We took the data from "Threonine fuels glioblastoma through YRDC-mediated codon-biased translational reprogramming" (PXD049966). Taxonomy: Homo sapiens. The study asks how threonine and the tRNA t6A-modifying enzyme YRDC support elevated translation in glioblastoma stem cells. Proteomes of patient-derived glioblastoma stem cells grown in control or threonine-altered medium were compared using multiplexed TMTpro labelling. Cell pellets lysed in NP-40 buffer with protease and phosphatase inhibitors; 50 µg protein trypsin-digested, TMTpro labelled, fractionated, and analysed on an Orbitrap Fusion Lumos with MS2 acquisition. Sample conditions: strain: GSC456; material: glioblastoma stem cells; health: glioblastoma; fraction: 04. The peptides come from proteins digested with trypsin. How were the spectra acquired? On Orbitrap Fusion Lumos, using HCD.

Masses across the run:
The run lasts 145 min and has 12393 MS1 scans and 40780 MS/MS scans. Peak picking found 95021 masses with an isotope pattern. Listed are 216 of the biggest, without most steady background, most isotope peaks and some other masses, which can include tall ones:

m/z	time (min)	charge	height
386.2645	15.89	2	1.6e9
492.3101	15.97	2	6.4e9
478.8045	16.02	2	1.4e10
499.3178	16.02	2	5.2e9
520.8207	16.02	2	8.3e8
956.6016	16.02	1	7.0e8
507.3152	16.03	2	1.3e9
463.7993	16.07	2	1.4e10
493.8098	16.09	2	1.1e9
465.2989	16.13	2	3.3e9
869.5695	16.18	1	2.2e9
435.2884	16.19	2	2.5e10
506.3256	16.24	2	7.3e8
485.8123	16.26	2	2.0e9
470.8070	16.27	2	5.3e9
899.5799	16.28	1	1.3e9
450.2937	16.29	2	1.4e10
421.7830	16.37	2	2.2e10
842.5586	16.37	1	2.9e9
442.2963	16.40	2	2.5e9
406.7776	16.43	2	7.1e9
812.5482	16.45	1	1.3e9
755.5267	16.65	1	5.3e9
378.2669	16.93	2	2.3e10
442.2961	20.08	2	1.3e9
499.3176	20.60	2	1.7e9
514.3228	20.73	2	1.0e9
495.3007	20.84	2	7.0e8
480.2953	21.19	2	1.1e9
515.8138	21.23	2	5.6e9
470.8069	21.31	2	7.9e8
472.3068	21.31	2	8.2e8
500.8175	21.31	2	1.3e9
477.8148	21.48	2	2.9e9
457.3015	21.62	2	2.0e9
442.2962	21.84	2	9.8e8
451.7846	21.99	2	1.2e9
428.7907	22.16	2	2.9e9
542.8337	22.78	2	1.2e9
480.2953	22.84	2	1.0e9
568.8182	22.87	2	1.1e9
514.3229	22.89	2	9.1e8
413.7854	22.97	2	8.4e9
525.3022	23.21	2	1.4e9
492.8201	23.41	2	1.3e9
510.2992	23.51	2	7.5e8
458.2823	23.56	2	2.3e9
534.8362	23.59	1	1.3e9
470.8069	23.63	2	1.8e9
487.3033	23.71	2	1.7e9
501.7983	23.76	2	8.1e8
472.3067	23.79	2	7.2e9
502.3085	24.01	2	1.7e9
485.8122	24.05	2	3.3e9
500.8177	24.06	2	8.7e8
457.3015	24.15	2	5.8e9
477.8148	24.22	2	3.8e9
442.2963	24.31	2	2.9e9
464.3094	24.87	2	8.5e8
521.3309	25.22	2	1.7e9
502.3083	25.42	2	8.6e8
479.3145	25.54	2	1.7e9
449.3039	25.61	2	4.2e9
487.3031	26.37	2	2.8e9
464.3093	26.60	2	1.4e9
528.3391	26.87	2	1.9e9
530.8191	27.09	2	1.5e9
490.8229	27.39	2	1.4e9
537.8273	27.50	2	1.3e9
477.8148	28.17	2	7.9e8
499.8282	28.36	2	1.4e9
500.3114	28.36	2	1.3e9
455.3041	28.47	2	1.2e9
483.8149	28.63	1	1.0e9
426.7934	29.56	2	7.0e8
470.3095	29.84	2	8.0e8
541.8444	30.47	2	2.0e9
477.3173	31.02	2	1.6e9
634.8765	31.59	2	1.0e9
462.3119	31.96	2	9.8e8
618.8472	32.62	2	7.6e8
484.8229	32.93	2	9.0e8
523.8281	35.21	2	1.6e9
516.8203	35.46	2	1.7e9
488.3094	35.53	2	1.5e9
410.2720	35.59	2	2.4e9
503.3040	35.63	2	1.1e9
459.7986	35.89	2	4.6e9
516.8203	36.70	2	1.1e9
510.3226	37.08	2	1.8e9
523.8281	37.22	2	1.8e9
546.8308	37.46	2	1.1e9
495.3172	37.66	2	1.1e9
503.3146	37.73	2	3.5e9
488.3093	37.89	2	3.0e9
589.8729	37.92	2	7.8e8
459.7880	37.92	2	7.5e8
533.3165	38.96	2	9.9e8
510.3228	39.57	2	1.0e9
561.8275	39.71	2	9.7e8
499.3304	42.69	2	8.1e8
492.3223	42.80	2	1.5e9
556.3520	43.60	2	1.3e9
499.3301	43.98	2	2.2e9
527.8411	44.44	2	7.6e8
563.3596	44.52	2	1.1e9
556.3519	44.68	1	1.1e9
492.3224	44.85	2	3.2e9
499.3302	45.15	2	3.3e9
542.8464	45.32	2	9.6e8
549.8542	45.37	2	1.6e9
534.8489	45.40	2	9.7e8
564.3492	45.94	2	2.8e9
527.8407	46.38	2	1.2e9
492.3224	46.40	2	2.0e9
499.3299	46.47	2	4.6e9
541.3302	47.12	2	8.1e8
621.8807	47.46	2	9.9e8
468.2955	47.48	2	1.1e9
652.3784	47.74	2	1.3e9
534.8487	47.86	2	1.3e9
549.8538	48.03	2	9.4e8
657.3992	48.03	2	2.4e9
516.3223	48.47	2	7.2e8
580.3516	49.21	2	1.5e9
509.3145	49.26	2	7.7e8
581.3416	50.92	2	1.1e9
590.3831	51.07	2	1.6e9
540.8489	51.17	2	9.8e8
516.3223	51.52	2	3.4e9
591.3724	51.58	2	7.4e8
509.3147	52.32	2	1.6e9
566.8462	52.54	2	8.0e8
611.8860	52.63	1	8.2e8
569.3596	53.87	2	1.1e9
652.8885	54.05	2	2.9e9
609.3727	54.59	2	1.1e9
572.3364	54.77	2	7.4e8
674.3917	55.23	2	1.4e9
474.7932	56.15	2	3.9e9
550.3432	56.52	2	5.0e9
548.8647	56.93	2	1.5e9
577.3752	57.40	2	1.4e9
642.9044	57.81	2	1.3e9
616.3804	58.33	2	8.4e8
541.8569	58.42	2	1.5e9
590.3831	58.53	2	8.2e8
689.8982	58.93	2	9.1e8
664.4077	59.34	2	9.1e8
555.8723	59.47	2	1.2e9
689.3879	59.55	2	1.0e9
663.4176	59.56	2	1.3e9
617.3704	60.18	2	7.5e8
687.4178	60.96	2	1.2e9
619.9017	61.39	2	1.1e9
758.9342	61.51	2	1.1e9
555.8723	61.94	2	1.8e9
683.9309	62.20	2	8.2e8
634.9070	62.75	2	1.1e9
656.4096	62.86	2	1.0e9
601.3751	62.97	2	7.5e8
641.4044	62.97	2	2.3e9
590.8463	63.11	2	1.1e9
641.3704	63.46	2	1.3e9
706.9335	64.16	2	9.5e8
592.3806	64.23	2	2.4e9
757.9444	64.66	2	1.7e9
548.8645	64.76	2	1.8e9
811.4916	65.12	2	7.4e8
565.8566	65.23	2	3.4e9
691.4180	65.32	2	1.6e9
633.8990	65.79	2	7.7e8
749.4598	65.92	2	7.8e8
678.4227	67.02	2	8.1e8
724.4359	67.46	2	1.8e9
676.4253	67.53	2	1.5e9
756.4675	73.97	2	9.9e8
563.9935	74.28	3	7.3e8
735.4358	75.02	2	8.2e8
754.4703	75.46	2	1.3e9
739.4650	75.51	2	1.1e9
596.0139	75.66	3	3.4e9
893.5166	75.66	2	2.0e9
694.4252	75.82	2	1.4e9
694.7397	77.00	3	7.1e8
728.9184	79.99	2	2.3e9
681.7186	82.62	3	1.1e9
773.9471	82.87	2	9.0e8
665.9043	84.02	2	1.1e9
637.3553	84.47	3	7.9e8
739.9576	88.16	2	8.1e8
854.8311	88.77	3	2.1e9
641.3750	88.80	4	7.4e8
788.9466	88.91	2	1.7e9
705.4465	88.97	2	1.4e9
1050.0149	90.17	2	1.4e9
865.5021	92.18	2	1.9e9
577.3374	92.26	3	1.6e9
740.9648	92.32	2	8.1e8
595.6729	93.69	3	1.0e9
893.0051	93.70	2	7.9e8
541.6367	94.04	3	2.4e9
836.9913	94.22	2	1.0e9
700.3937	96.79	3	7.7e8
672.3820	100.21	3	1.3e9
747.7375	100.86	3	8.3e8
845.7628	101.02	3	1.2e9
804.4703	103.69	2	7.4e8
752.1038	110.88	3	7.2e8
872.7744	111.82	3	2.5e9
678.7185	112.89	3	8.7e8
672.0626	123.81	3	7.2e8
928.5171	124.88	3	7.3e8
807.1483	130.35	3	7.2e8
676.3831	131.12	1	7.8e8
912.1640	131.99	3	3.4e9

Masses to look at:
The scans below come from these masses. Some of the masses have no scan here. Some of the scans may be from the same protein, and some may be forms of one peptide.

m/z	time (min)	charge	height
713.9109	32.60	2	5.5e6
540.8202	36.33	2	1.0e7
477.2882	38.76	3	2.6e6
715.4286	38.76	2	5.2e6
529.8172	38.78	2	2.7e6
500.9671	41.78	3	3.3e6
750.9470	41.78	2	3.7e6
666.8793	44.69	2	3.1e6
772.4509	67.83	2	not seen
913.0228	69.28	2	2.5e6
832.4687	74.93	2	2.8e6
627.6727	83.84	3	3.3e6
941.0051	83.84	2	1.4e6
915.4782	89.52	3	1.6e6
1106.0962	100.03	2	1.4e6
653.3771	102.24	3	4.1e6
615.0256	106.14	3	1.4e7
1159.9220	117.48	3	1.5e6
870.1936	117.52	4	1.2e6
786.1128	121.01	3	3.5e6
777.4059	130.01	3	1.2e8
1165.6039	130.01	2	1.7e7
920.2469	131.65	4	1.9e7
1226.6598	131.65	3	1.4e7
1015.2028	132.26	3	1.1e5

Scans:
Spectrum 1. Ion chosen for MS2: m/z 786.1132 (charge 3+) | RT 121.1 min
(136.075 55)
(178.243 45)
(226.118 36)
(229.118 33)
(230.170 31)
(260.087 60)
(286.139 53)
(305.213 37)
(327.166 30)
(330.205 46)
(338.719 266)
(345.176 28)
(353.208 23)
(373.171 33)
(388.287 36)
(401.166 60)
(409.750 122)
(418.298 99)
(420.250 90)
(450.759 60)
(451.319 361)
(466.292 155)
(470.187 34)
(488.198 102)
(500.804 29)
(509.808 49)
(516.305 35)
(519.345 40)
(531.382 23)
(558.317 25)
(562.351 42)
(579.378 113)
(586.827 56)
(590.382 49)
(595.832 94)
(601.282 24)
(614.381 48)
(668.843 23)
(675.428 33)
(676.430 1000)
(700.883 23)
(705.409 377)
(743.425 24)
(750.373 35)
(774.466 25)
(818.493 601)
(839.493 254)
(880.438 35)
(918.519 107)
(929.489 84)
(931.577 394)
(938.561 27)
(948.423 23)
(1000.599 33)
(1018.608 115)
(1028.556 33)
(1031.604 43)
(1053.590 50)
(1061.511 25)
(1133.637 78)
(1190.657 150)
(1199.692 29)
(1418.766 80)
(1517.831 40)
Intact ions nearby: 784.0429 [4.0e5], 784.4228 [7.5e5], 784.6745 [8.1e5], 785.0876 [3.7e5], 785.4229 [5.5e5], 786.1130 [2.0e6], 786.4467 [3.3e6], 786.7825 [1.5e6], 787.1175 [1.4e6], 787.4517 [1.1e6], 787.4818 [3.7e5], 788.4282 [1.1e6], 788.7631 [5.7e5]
Proposed peptides:
1. (tmtpro)-ITADLLSN(deam)GIDVYPQK(tmtpro) (prob. 99%)
Source protein: Septin-9 (SEPTIN9, Q9UHD8)
Ions assigned: 136.075 [imm Y]; 226.118 [PQ internal]; 229.118 [DL internal]; 260.087 [SN(deam)G internal]; 286.139 [N(deam)GI internal]; 305.213 [whole tag]; 330.205 [y3-NH3++]; 338.719 [y3++]; 373.171 [LSN(deam)G internal]; 401.166 [N(deam)GID internal]; 418.298 [b1]; 420.250 [y4++]; 451.319 [y1]; 519.345 [b2]; 562.351 [y2-NH3]; 579.378 [y2]; 590.382 [b3]; 676.430 [y3]; 705.409 [b4]; 818.493 [b5]; 839.493 [y4]; 931.577 [b6]; 938.561 [y5]; 1000.599 [b7-H2O]; 1018.608 [b7]; 1053.590 [y6]; 1133.637 [b8]; 1190.657 [b9]; 1418.766 [b11]; 1517.831 [b12]

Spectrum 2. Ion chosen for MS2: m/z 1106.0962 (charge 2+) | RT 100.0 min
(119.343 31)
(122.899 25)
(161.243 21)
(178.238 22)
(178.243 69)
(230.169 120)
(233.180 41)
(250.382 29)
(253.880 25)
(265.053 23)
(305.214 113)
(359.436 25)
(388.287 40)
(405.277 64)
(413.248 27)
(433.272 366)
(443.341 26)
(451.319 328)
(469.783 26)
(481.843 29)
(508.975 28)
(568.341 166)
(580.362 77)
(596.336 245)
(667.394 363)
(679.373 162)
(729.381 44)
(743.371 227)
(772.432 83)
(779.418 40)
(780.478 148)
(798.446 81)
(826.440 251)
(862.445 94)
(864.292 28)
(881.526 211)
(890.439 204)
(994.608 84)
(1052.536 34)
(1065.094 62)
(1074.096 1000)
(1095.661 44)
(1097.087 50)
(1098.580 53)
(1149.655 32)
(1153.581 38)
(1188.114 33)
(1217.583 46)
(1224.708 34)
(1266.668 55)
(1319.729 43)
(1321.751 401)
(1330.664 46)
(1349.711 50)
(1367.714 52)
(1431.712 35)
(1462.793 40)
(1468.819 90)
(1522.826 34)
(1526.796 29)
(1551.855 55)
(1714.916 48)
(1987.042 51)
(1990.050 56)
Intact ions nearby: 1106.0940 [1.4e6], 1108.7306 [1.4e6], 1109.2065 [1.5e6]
Proposed peptides:
1. (tmtpro)-QYM(ox)FPETLTISEK(tmtpro) (prob. 99%)
Source protein: Alpha-1,6-mannosyl-glycoprotein 2-beta-N-acetylglucosaminyltransferase (MGAT2, Q10469)
Ions assigned: 305.214 [whole tag]; 405.277 [a1]; 433.272 [b1]; 451.319 [y1]; 568.341 [a2]; 580.362 [y2]; 596.336 [b2]; 667.394 [y3]; 679.373 [b3-CH4SO]; 743.371 [b3]; 780.478 [y4]; 826.440 [b4-CH4SO]; 862.445 [a4]; 881.526 [y5]; 890.439 [b4]; 994.608 [y6]; 1052.536 [b6-CH4SO]; 1074.096 [precursor-CH4SO++]; 1095.661 [y7]; 1097.087 [precursor-H2O++]; 1153.581 [b7-CH4SO]; 1217.583 [b7]; 1224.708 [y8]; 1266.668 [b8-CH4SO]; 1321.751 [y9]; 1330.664 [b8]; 1367.714 [b9-CH4SO]; 1431.712 [b9]; 1468.819 [y10]; 1526.796 [b10-H2O]; 1551.855 [y11-CH4SO]; 1714.916 [y12-CH4SO]

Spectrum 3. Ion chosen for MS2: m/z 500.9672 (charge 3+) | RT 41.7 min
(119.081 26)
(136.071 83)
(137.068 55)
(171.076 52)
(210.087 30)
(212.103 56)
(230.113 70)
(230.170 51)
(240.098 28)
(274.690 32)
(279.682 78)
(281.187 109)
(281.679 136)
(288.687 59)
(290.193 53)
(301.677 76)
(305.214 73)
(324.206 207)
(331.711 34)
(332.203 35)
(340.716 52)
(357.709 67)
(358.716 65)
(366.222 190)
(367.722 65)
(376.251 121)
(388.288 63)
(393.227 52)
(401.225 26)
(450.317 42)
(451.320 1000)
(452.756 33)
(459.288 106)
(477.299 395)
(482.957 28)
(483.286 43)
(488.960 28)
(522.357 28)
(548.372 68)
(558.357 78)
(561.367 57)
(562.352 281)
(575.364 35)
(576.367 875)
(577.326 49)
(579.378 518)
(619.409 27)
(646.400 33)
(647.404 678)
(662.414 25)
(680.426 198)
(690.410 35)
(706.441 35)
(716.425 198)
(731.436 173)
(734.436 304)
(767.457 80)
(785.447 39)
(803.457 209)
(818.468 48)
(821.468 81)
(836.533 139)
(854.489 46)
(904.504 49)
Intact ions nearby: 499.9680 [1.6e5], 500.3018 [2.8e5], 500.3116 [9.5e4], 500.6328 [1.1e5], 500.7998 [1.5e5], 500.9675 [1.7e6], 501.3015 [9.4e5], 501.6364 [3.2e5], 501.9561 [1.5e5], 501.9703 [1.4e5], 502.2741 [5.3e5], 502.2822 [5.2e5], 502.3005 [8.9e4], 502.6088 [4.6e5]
Proposed peptides:
1. (tmtpro)-ATVASSTQK(tmtpro) (prob. 99%)
Source protein: Septin-9 (SEPTIN9, Q9UHD8)
Ions assigned: 212.103 [TQ-H2O internal]; 230.113 [TQ internal]; 281.679 [y2-NH3++]; 290.193 [y2++]; 305.214 [whole tag]; 331.711 [y3-H2O++]; 332.203 [y3-NH3++]; 340.716 [y3++]; 376.251 [b1]; 451.320 [y1]; 459.288 [b2-H2O]; 477.299 [b2]; 548.372 [a3]; 558.357 [b3-H2O]; 561.367 [y2-H2O]; 562.352 [y2-NH3]; 576.367 [b3]; 579.378 [y2]; 619.409 [a4]; 647.404 [b4]; 662.414 [y3-H2O]; 680.426 [y3]; 706.441 [a5]; 716.425 [b5-H2O]; 734.436 [b5]; 767.457 [y4]; 803.457 [b6-H2O]; 821.468 [b6]; 854.489 [y5]; 904.504 [b7-H2O]

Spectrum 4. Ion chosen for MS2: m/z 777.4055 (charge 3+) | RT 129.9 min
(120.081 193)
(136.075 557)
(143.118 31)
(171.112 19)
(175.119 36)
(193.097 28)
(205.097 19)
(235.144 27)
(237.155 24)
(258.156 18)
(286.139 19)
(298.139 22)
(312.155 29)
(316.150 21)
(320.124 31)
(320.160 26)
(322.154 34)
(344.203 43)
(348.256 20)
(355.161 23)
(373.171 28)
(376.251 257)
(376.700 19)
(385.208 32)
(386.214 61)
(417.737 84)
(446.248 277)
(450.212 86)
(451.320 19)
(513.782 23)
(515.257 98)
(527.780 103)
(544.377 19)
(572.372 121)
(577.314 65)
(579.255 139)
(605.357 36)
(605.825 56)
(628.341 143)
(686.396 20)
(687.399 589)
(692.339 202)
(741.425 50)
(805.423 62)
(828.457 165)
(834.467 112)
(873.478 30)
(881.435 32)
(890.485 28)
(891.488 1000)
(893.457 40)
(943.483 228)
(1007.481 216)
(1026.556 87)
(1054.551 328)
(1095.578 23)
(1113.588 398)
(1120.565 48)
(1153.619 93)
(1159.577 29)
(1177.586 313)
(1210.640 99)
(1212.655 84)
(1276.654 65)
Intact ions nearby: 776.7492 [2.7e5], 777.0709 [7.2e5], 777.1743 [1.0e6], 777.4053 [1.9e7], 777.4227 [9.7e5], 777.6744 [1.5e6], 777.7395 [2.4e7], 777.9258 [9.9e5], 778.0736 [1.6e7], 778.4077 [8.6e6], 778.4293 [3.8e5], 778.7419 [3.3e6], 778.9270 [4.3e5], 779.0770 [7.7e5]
Proposed peptides:
1. (tmtpro)-APVDFGYVGIDSILEQM(ox)R (prob. 99%)
Source protein: Septin-9 (SEPTIN9, Q9UHD8)
Ions assigned: 120.081 [imm F]; 136.075 [imm Y]; 143.118 [GI-CO internal]; 171.112 [GI internal]; 175.119 [y1]; 205.097 [FG internal]; 258.156 [y2-CH4SO]; 286.139 [GID internal]; 298.139 [IDS-H2O internal]; 312.155 [PVD internal]; 316.150 [IDS internal]; 320.124 [DFG internal]; 320.160 [GYV internal]; 322.154 [y2]; 348.256 [a1]; 373.171 [GIDS internal]; 376.251 [b1]; 385.208 [VGID internal]; 386.214 [y3-CH4SO]; 450.212 [y3]; 515.257 [y4-CH4SO]; 544.377 [a3]; 572.372 [b3]; 579.255 [y4]; 628.341 [y5-CH4SO]; 687.399 [b4]; 692.339 [y5]; 741.425 [y6-CH4SO]; 805.423 [y6]; 828.457 [y7-CH4SO]; 834.467 [b5]; 873.478 [b6-H2O]; 891.488 [b6]; 943.483 [y8-CH4SO]; 1007.481 [y8]; 1026.556 [a7]; 1054.551 [b7]; 1113.588 [y10-CH4SO]; 1120.565 [y9]; 1153.619 [b8]; 1159.577 [y10-H2O]; 1177.586 [y10]; 1210.640 [b9]; 1212.655 [y11-CH4SO]; 1276.654 [y11]

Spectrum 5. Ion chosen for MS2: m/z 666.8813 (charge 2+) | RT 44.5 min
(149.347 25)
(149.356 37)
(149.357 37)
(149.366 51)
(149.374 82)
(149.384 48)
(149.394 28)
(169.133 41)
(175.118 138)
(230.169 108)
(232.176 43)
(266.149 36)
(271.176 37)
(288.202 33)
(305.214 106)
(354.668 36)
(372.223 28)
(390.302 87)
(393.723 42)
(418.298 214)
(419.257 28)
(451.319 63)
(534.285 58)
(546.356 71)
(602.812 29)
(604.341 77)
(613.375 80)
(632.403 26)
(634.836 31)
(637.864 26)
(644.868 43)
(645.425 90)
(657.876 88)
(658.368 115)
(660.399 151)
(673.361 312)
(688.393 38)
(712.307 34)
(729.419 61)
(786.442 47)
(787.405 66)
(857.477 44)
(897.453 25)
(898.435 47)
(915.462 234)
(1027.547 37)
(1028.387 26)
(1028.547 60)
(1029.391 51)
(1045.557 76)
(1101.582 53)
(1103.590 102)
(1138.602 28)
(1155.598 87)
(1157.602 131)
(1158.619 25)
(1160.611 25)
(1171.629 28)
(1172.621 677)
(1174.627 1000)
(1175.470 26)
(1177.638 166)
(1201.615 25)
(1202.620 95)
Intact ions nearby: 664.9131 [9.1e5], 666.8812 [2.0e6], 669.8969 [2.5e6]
Proposed peptides: not identified

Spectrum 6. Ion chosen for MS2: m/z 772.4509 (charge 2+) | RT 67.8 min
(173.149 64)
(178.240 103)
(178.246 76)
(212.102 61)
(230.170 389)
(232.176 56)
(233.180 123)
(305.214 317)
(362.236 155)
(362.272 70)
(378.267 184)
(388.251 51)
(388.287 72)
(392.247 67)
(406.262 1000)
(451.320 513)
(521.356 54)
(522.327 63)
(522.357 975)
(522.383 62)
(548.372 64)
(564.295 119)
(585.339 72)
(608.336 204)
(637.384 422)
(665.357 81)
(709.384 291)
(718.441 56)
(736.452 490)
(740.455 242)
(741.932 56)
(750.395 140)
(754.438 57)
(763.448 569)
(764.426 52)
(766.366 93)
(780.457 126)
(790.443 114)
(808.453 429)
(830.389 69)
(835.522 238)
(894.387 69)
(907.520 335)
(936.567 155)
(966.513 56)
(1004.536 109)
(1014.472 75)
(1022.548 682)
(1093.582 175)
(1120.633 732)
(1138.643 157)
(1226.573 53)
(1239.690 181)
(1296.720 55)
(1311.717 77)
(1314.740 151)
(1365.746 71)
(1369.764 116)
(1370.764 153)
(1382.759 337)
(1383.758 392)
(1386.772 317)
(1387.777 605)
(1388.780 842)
Proposed peptides:
1. (tmtpro)-TW(ox)TVVDAK(tmtpro) (prob. 90%)
Source protein: X-ray repair cross-complementing protein 5 (XRCC5, P13010)
Ions assigned: 305.214 [whole tag]; 378.267 [a1]; 406.262 [b1]; 451.320 [y1]; 522.357 [y2]; 608.336 [b2]; 637.384 [y3]; 709.384 [b3]; 718.441 [y4-H2O]; 736.452 [y4]; 763.448 [precursor-H2O++]; 780.457 [a4]; 790.443 [b4-H2O]; 808.453 [b4]; 835.522 [y5]; 907.520 [b5]; 936.567 [y6]; 1004.536 [b6-H2O]; 1022.548 [b6]; 1093.582 [b7]; 1120.633 [y7-H2O]; 1138.643 [y7]

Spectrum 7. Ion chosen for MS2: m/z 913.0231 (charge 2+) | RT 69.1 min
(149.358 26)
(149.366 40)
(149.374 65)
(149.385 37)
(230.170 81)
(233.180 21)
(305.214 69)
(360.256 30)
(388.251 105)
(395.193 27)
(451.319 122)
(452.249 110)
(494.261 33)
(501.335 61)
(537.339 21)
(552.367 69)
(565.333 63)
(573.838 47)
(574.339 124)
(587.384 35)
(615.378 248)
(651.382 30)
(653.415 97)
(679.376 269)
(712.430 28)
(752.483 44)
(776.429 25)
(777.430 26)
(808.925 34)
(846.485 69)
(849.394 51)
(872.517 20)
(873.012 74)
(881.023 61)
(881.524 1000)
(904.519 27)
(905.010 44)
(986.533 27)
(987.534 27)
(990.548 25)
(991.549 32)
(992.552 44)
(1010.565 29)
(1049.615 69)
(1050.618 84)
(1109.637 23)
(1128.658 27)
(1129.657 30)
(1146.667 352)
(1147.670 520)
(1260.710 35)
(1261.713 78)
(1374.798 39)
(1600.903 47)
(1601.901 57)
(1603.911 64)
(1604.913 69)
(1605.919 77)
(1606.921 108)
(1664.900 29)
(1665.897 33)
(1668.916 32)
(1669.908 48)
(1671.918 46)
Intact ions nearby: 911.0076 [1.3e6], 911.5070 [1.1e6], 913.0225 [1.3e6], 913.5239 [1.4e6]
Proposed peptides:
1. (tmtpro)-M(ox)LNPPAEVTTK(tmtpro) (prob. 99%)
Source protein: X-ray repair cross-complementing protein 5 (XRCC5, P13010)
Ions assigned: 305.214 [whole tag]; 395.193 [PPAE internal]; 451.319 [y1]; 452.249 [b1]; 494.261 [PPAEV internal]; 501.335 [b2-CH4SO]; 537.339 [a2]; 552.367 [y2]; 565.333 [b2]; 573.838 [y8++]; 615.378 [b3-CH4SO]; 651.382 [a3]; 653.415 [y3]; 679.376 [b3]; 712.430 [b4-CH4SO]; 752.483 [y4]; 776.429 [b4]; 881.023 [precursor-CH4SO++]; 881.524 [y5]; 1049.615 [y7]; 1050.618 [y7 isotope]; 1128.658 [y8-H2O]; 1129.657 [y8-H2O isotope]; 1146.667 [y8]; 1260.710 [y9]

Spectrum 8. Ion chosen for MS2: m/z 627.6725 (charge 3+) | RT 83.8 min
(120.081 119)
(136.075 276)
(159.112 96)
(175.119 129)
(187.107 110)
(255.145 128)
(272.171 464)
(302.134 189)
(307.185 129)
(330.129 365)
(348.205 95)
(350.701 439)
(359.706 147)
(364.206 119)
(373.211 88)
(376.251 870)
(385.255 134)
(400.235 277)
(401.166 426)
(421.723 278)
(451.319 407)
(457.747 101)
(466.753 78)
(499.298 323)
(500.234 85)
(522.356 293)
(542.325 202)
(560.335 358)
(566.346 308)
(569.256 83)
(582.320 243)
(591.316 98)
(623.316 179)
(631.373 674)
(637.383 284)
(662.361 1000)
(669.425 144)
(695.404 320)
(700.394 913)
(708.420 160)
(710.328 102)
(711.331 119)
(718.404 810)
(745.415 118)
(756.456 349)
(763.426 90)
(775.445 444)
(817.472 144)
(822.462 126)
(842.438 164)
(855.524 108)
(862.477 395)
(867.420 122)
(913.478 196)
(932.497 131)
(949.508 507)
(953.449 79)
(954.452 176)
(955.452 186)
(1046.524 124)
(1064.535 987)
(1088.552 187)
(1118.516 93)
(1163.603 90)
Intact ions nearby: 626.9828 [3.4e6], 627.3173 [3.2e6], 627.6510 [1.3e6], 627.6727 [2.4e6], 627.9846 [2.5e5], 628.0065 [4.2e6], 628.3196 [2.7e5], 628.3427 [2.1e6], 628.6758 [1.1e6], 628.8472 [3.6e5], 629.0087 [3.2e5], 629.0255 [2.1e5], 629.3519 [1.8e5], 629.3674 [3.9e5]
Proposed peptides:
1. (tmtpro)-APSASVDSSLYNLPR (prob. 99%)
Source protein: GRB2-associated-binding protein 1 (GAB1, Q13480)
Ions assigned: 136.075 [imm Y]; 159.112 [SV-CO internal]; 175.119 [y1]; 187.107 [SV internal]; 255.145 [y2-NH3]; 272.171 [y2]; 302.134 [SVD internal]; 376.251 [b1]; 385.255 [y3]; 499.298 [y4]; 542.325 [b3-H2O]; 560.335 [b3]; 631.373 [b4]; 662.361 [y5]; 700.394 [b5-H2O]; 718.404 [b5]; 775.445 [y6]; 817.472 [b6]; 862.477 [y7]; 932.497 [b7]; 949.508 [y8]; 1046.524 [y9-H2O]; 1064.535 [y9]; 1088.552 [b9-H2O]; 1163.603 [y10]

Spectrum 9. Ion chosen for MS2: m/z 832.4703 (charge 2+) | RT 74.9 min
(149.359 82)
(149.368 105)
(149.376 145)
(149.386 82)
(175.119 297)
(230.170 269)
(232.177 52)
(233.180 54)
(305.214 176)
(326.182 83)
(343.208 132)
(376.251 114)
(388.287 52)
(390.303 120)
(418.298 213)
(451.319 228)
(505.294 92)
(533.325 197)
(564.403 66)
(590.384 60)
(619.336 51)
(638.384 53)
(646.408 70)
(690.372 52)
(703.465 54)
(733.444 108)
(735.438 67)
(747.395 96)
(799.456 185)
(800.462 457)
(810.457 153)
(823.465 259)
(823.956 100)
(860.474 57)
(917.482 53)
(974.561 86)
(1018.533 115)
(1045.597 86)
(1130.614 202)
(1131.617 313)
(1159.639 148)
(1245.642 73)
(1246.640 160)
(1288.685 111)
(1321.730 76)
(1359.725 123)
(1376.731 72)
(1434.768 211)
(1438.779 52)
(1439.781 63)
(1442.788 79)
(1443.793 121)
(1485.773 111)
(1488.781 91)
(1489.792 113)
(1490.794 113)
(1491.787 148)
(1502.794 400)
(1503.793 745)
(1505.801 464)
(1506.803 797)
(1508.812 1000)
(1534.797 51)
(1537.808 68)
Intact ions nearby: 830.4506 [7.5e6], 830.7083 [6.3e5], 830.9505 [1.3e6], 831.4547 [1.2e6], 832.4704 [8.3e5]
Proposed peptides:
1. (tmtpro)-AENAGLSSTAGLLR (prob. 99%)
Source protein: Transcription factor JunB (JUNB, P17275)
Ions assigned: 175.119 [y1]; 305.214 [whole tag]; 376.251 [b1]; 505.294 [b2]; 619.336 [b3]; 690.372 [b4]; 747.395 [b5]; 823.465 [precursor-H2O++]; 823.956 [precursor-NH3++]; 860.474 [b6]; 974.561 [y10]; 1045.597 [y11]; 1159.639 [y12]; 1245.642 [b11-H2O]; 1288.685 [y13]; 1376.731 [b12]

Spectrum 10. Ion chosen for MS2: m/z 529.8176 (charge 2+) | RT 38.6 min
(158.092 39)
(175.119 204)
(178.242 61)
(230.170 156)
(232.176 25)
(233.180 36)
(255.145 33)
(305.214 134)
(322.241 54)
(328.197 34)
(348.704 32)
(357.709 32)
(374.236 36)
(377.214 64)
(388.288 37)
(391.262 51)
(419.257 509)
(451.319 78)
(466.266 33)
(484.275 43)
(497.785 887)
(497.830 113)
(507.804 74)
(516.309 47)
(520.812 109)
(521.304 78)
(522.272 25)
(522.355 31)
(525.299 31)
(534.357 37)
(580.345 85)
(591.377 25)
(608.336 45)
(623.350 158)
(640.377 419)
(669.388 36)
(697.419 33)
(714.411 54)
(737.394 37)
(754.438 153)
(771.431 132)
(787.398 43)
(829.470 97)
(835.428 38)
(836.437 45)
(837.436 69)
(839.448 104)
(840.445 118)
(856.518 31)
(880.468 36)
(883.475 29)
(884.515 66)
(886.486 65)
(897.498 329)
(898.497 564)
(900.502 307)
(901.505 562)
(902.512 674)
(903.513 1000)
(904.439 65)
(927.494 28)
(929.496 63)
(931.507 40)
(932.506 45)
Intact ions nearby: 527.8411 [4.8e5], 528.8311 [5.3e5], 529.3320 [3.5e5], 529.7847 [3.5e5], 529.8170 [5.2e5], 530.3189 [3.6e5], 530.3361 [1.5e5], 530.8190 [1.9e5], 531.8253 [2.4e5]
Proposed peptides:
1. (tmtpro)-NPPTGLR (prob. 90%)
Source protein: Ribosome biogenesis regulatory protein homolog (RRS1, Q15050)
Ions assigned: 158.092 [y1-NH3]; 175.119 [y1]; 305.214 [whole tag]; 328.197 [y3-NH3]; 391.262 [a1]; 419.257 [b1]; 466.266 [PPTGL internal]; 516.309 [b2]; 520.812 [precursor-H2O++]; 521.304 [precursor-NH3++]; 623.350 [y6-NH3]; 640.377 [y6]; 714.411 [b4]; 771.431 [b5]; 856.518 [a6]; 884.515 [b6]

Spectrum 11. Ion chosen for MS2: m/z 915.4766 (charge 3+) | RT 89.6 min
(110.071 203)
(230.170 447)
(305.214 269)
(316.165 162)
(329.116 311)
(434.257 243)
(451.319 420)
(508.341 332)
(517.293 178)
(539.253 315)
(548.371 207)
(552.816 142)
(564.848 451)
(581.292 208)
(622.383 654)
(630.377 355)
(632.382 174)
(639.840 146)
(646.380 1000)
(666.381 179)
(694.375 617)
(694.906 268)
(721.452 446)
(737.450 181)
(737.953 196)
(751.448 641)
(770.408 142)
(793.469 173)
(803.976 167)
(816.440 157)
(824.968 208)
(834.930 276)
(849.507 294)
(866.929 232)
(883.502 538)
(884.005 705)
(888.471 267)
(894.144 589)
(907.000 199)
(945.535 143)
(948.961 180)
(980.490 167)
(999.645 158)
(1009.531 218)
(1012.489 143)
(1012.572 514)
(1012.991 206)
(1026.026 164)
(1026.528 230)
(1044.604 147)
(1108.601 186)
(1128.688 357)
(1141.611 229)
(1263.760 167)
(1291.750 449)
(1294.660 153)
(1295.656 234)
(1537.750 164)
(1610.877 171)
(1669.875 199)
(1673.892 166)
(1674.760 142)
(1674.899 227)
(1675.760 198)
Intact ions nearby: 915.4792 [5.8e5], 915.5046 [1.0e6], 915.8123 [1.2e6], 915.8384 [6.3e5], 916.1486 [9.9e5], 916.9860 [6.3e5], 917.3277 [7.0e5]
Proposed peptides:
1. (tmtpro)-EM(ox)IPFAVVGSDHEYQVNGK(tmtpro) (prob. 99%)
Source protein: Septin-9 (SEPTIN9, Q9UHD8)
Ions assigned: 110.071 [imm H]; 305.214 [whole tag]; 316.165 [PFA internal]; 434.257 [b1]; 451.319 [y1]; 508.341 [y2]; 517.293 [b2-CH4SO]; 581.292 [b2]; 622.383 [y3]; 630.377 [b3-CH4SO]; 639.840 [y8++]; 666.381 [a3]; 694.375 [b3]; 721.452 [y4]; 849.507 [y5]; 866.929 [b13++]; 894.144 [precursor-CH4SO+++]; 945.535 [b6-CH4SO]; 1009.531 [b6]; 1012.489 [b15++]; 1012.572 [y6]; 1012.991 [b15++ isotope]; 1026.026 [y16++]; 1026.528 [y16++ isotope]; 1044.604 [b7-CH4SO]; 1108.601 [b7]; 1141.611 [y7]; 1537.750 [y11]

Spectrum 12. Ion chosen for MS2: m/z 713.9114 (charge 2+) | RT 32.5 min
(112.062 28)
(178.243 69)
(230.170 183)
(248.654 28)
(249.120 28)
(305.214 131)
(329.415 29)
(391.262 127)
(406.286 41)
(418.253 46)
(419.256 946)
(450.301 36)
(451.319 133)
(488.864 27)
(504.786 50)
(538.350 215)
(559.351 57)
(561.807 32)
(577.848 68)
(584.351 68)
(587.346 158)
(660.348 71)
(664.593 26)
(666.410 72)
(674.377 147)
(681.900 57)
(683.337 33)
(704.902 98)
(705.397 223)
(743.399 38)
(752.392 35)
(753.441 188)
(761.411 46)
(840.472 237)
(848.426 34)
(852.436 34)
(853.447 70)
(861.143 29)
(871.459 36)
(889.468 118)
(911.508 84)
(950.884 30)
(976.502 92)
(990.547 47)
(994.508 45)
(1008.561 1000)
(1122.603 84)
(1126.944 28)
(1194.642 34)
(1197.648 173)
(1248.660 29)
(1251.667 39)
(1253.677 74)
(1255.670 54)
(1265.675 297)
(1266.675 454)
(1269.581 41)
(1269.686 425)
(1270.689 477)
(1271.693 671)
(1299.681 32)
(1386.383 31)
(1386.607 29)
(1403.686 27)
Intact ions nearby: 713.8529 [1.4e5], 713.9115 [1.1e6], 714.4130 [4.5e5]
Proposed peptides:
1. (tmtpro)-NPASSQSK(tmtpro) (prob. 99%)
Source protein: GRB2-associated-binding protein 1 (GAB1, Q13480)
Ions assigned: 305.214 [whole tag]; 391.262 [a1]; 419.256 [b1]; 451.319 [y1]; 504.786 [y7++]; 538.350 [y2]; 559.351 [a3]; 587.346 [b3]; 666.410 [y3]; 674.377 [b4]; 704.902 [precursor-H2O++]; 705.397 [precursor-NH3++]; 743.399 [b5-H2O]; 753.441 [y4]; 761.411 [b5]; 840.472 [y5]; 871.459 [b6-H2O]; 889.468 [b6]; 911.508 [y6]; 976.502 [b7]; 990.547 [y7-H2O]; 1008.561 [y7]

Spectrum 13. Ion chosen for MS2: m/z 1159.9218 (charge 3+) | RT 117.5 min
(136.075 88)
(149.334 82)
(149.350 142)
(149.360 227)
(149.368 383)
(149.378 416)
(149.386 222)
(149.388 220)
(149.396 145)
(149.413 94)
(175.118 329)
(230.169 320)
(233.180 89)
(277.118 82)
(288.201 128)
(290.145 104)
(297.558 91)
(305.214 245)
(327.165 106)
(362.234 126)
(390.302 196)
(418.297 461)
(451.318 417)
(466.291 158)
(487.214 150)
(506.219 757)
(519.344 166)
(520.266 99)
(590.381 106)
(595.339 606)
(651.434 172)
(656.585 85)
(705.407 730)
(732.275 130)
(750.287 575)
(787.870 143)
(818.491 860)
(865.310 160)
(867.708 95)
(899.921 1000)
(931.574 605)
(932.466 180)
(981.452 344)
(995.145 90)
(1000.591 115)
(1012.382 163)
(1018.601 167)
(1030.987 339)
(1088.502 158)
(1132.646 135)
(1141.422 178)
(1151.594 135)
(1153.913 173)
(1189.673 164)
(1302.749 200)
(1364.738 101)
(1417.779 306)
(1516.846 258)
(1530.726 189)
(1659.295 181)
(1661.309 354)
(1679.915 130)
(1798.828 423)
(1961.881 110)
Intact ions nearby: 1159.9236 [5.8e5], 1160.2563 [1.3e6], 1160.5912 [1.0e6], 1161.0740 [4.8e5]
Relative to scan 1, the neutral mass is about 1121.43 Da heavier. Shared peaks include that scan's b1, b2, b3, b4, b5, b6 and b7.
Proposed peptides:
1. (tmtpro)-ITADLLSNGIDVYPQK(tmtpro)EFDEDSEDR (prob. 99%)
Source protein: Septin-9 (SEPTIN9, Q9UHD8)
Ions assigned: 136.075 [imm Y]; 175.118 [y1]; 277.118 [EF internal]; 290.145 [y2]; 305.214 [whole tag]; 390.302 [a1]; 418.297 [b1]; 506.219 [y4]; 519.344 [b2]; 590.381 [b3]; 705.407 [b4]; 732.275 [y6-H2O]; 750.287 [y6]; 818.491 [b5]; 865.310 [y7]; 899.921 [y12++]; 931.574 [b6]; 981.452 [y13++]; 1000.591 [b7-H2O]; 1012.382 [y8]; 1018.601 [b7]; 1030.987 [y14++]; 1088.502 [y15++]; 1132.646 [b8]; 1141.422 [y9]; 1153.913 [precursor-H2O+++]; 1189.673 [b9]; 1302.749 [b10]; 1364.738 [b19++]; 1417.779 [b11]; 1516.846 [b12]; 1530.726 [y24++]; 1679.915 [b13]; 1798.828 [y12]; 1961.881 [y13]

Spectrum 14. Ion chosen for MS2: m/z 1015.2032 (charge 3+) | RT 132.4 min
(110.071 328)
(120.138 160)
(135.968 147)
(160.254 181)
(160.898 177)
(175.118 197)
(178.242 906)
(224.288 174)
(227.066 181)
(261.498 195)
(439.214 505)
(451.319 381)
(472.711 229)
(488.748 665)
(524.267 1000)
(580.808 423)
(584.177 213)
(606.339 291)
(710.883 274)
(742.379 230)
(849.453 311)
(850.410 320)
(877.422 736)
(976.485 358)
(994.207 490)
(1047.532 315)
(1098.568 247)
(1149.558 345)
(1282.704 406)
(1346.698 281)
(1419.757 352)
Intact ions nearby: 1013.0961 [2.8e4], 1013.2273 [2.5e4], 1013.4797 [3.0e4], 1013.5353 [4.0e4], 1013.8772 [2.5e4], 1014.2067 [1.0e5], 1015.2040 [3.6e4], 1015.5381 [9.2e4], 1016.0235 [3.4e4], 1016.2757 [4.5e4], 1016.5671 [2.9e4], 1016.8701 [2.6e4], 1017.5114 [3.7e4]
Proposed peptides:
1. (tmtpro)-DDEAAAVALSSLIHALDDLDM(ox)VAIVR (prob. 60%)
2. something unlisted (prob. 40%)
Source protein: X-ray repair cross-complementing protein 5 (XRCC5, P13010), if the peptide is right
Ions assigned: 110.071 [imm H]; 175.118 [y1]; 742.379 [y13++]; 849.453 [b14++]; 877.422 [b6]; 976.485 [b7]; 1047.532 [b8]; 1282.704 [y12-CH4SO]; 1346.698 [y12]; 1419.757 [y13-CH4SO]

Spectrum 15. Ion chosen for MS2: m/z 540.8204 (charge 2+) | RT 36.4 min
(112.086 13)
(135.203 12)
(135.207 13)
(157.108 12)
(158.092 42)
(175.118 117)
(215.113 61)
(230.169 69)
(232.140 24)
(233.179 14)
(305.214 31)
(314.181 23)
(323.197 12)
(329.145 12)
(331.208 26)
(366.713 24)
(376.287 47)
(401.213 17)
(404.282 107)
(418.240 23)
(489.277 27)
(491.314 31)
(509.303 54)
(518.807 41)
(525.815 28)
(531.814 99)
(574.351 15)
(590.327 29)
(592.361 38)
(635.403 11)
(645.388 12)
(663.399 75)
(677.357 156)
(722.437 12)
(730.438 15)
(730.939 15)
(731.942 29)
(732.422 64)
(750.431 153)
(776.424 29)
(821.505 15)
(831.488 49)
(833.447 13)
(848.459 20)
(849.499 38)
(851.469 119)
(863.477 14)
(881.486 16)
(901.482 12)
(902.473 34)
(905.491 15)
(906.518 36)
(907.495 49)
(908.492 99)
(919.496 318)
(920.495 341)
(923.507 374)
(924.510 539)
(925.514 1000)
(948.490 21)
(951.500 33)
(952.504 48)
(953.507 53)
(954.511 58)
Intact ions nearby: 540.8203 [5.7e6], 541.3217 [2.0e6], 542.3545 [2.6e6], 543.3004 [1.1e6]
Proposed peptides:
1. (tmtpro)-VSTASVGR (prob. 99%)
Source protein: Ribosome biogenesis regulatory protein homolog (RRS1, Q15050)
Ions assigned: 112.086 [imm R-NH3]; 157.108 [y1-H2O]; 158.092 [y1-NH3]; 175.118 [y1]; 215.113 [y2-NH3]; 232.140 [y2]; 305.214 [whole tag]; 314.181 [y3-NH3]; 331.208 [y3]; 376.287 [a1]; 401.213 [y4-NH3]; 404.282 [b1]; 418.240 [y4]; 489.277 [y5]; 491.314 [b2]; 531.814 [precursor-H2O++]; 574.351 [b3-H2O]; 590.327 [y6]; 592.361 [b3]; 635.403 [a4]; 645.388 [b4-H2O]; 663.399 [b4]; 677.357 [y7]; 722.437 [a5]; 732.422 [b5-H2O]; 750.431 [b5]; 821.505 [a6]; 831.488 [b6-H2O]; 849.499 [b6]; 906.518 [b7]

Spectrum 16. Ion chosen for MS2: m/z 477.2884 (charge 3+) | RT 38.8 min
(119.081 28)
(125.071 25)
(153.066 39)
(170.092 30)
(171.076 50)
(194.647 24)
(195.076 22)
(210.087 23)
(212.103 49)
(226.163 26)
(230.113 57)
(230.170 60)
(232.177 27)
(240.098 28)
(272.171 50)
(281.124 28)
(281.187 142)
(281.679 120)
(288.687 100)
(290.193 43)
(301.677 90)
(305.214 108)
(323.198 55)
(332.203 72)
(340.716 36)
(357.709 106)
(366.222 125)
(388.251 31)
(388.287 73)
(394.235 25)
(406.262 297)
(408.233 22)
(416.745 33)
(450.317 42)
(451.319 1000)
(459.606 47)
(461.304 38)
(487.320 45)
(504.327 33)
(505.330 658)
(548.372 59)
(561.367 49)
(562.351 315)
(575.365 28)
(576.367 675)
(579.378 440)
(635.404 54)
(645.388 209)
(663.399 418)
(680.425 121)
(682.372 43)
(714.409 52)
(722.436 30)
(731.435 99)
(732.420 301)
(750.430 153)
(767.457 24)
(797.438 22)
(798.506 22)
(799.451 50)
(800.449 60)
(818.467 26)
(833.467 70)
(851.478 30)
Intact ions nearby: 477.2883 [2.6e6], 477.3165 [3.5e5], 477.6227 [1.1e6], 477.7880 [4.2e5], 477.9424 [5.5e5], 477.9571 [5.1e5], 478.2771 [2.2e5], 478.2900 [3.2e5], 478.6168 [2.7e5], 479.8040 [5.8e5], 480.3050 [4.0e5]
Compared with scan 3, this peptide measures about 71.04 Da lighter. Shared peaks include scan 3's y1, y2, y2++, y3, y3++ and y4. Shifted by that mass: scan 3's b2 to 406.262 (b1 here), b3 to 505.330 (b2 here), b4 to 576.367 (b3 here), b5 to 663.399 (b4 here), b6 to 750.430 (b5 here).
Proposed peptides:
1. (tmtpro)-TVASSTQK(tmtpro) (prob. 99%)
Source protein: Septin-9 (SEPTIN9, Q9UHD8)
Ions assigned: 212.103 [TQ-H2O internal]; 226.163 [y1++]; 230.113 [TQ internal]; 281.679 [y2-NH3++]; 290.193 [y2++]; 305.214 [whole tag]; 332.203 [y3-NH3++]; 340.716 [y3++]; 406.262 [b1]; 451.319 [y1]; 487.320 [b2-H2O]; 505.330 [b2]; 548.372 [a3]; 561.367 [y2-H2O]; 562.351 [y2-NH3]; 576.367 [b3]; 579.378 [y2]; 635.404 [a4]; 645.388 [b4-H2O]; 663.399 [b4]; 680.425 [y3]; 722.436 [a5]; 732.420 [b5-H2O]; 750.430 [b5]; 767.457 [y4]; 833.467 [b6-H2O]; 851.478 [b6]

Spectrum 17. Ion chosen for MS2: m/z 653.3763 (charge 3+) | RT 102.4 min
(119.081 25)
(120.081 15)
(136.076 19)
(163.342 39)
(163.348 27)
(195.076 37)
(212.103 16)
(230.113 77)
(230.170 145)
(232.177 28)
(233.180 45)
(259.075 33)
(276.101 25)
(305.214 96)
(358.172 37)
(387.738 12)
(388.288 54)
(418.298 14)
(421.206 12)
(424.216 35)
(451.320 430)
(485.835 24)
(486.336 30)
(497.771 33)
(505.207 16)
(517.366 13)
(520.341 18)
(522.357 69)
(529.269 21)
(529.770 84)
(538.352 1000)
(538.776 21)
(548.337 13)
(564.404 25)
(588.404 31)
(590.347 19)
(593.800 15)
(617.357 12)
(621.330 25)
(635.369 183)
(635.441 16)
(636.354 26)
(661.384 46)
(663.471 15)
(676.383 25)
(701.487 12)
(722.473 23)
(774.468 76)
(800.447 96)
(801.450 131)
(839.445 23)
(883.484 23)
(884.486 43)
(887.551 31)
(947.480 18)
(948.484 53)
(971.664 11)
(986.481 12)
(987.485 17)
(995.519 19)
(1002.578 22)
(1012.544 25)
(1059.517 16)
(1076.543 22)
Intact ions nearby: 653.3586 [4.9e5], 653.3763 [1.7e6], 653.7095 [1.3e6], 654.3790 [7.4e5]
Proposed peptides:
1. (tmtpro)-AVDALIDSM(ox)SLAK(tmtpro) (prob. 99%)
Source protein: X-ray repair cross-complementing protein 5 (XRCC5, P13010)
Ions assigned: 305.214 [whole tag]; 451.320 [y1]; 522.357 [y2]; 590.347 [b3]; 635.441 [y3]; 661.384 [b4]; 676.383 [y10-NH3++]; 722.473 [y4]; 774.468 [b5]; 887.551 [b6]; 1002.578 [b7]

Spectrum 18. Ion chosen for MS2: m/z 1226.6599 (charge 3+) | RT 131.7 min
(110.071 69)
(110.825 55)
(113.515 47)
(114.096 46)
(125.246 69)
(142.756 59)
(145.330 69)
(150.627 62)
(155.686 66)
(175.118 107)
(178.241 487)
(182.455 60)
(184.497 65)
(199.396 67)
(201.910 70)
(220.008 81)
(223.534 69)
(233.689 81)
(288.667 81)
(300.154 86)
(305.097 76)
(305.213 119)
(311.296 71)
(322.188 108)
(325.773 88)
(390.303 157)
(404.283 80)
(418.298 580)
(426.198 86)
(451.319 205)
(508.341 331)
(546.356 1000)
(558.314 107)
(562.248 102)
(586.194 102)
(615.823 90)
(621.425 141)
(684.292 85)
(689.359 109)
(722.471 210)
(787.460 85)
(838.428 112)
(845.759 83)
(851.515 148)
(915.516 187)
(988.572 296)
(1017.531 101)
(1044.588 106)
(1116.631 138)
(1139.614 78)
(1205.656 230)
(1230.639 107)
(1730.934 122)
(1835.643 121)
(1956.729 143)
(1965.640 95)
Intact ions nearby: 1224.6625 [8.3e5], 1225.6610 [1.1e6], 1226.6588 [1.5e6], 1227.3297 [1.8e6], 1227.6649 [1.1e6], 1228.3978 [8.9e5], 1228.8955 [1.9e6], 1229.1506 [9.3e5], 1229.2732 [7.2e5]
Proposed peptides:
1. (tmtpro)-IQPGSQQADFLDALIVSM(ox)DVIQHETIGK(tmtpro) (prob. 90%)
Source protein: X-ray repair cross-complementing protein 5 (XRCC5, P13010)
Ions assigned: 110.071 [imm H]; 300.154 [LDA internal]; 305.213 [whole tag]; 390.303 [a1]; 418.298 [b1]; 451.319 [y1]; 508.341 [y2]; 546.356 [b2]; 621.425 [y3]; 722.471 [y4]; 787.460 [b5]; 851.515 [y5]; 915.516 [b6]; 988.572 [y6]; 1116.631 [y7]

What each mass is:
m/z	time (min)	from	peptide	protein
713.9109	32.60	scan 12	(tmtpro)-NPASSQSK(tmtpro)	GAB1
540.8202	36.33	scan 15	(tmtpro)-VSTASVGR	RRS1
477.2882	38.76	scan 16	(tmtpro)-TVASSTQK(tmtpro)	SEPTIN9
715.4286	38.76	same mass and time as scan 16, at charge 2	(tmtpro)-TVASSTQK(tmtpro)	SEPTIN9
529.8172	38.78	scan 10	(tmtpro)-NPPTGLR	RRS1
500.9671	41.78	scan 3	(tmtpro)-ATVASSTQK(tmtpro)	SEPTIN9
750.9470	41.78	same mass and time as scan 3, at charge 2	(tmtpro)-ATVASSTQK(tmtpro)	SEPTIN9
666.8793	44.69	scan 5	not assigned	-
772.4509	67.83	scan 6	(tmtpro)-TW(ox)TVVDAK(tmtpro)	XRCC5
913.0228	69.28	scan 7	(tmtpro)-M(ox)LNPPAEVTTK(tmtpro)	XRCC5
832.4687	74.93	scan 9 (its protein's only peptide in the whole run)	(tmtpro)-AENAGLSSTAGLLR	JUNB (rests on one peptide)
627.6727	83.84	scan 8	(tmtpro)-APSASVDSSLYNLPR	GAB1
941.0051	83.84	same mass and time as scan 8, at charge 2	(tmtpro)-APSASVDSSLYNLPR	GAB1
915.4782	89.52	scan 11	(tmtpro)-EM(ox)IPFAVVGSDHEYQVNGK(tmtpro)	SEPTIN9
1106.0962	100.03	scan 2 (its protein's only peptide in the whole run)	(tmtpro)-QYM(ox)FPETLTISEK(tmtpro)	MGAT2 (rests on one peptide)
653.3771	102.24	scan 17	(tmtpro)-AVDALIDSM(ox)SLAK(tmtpro)	XRCC5
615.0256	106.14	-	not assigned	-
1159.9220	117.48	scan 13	(tmtpro)-ITADLLSNGIDVYPQK(tmtpro)EFDEDSEDR	SEPTIN9
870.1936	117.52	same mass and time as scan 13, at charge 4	(tmtpro)-ITADLLSNGIDVYPQK(tmtpro)EFDEDSEDR	SEPTIN9
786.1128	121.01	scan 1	(tmtpro)-ITADLLSN(deam)GIDVYPQK(tmtpro)	SEPTIN9
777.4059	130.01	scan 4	(tmtpro)-APVDFGYVGIDSILEQM(ox)R	SEPTIN9
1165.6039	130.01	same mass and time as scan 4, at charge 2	(tmtpro)-APVDFGYVGIDSILEQM(ox)R	SEPTIN9
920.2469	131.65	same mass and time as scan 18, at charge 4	(tmtpro)-IQPGSQQADFLDALIVSM(ox)DVIQHETIGK(tmtpro)	XRCC5
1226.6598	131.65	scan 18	(tmtpro)-IQPGSQQADFLDALIVSM(ox)DVIQHETIGK(tmtpro)	XRCC5
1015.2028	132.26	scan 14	(tmtpro)-DDEAAAVALSSLIHALDDLDM(ox)VAIVR (uncertain)	XRCC5, if the peptide is right

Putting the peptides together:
- Scans 1, 3, 4, 11, 13 and 16: 6 peptides of Septin-9 (SEPTIN9, Q9UHD8). These scans cover residues 54-62, 272-289, 461-485 and 493-511 of its 586 residues.
- Scans 6, 7, 17 and 18: 4 peptides of X-ray repair cross-complementing protein 5 (XRCC5, P13010). These scans cover residues 98-125, 275-282, 453-465 and 515-525 of its 732 residues. Scan 14 may belong here too.
- Scans 8 and 12: 2 peptides of GRB2-associated-binding protein 1 (GAB1, Q13480). These scans cover residues 222-229 and 249-263 of its 694 residues.
- Scans 10 and 15: 2 peptides of Ribosome biogenesis regulatory protein homolog (RRS1, Q15050). These scans cover residues 45-51 and 227-234 of its 365 residues.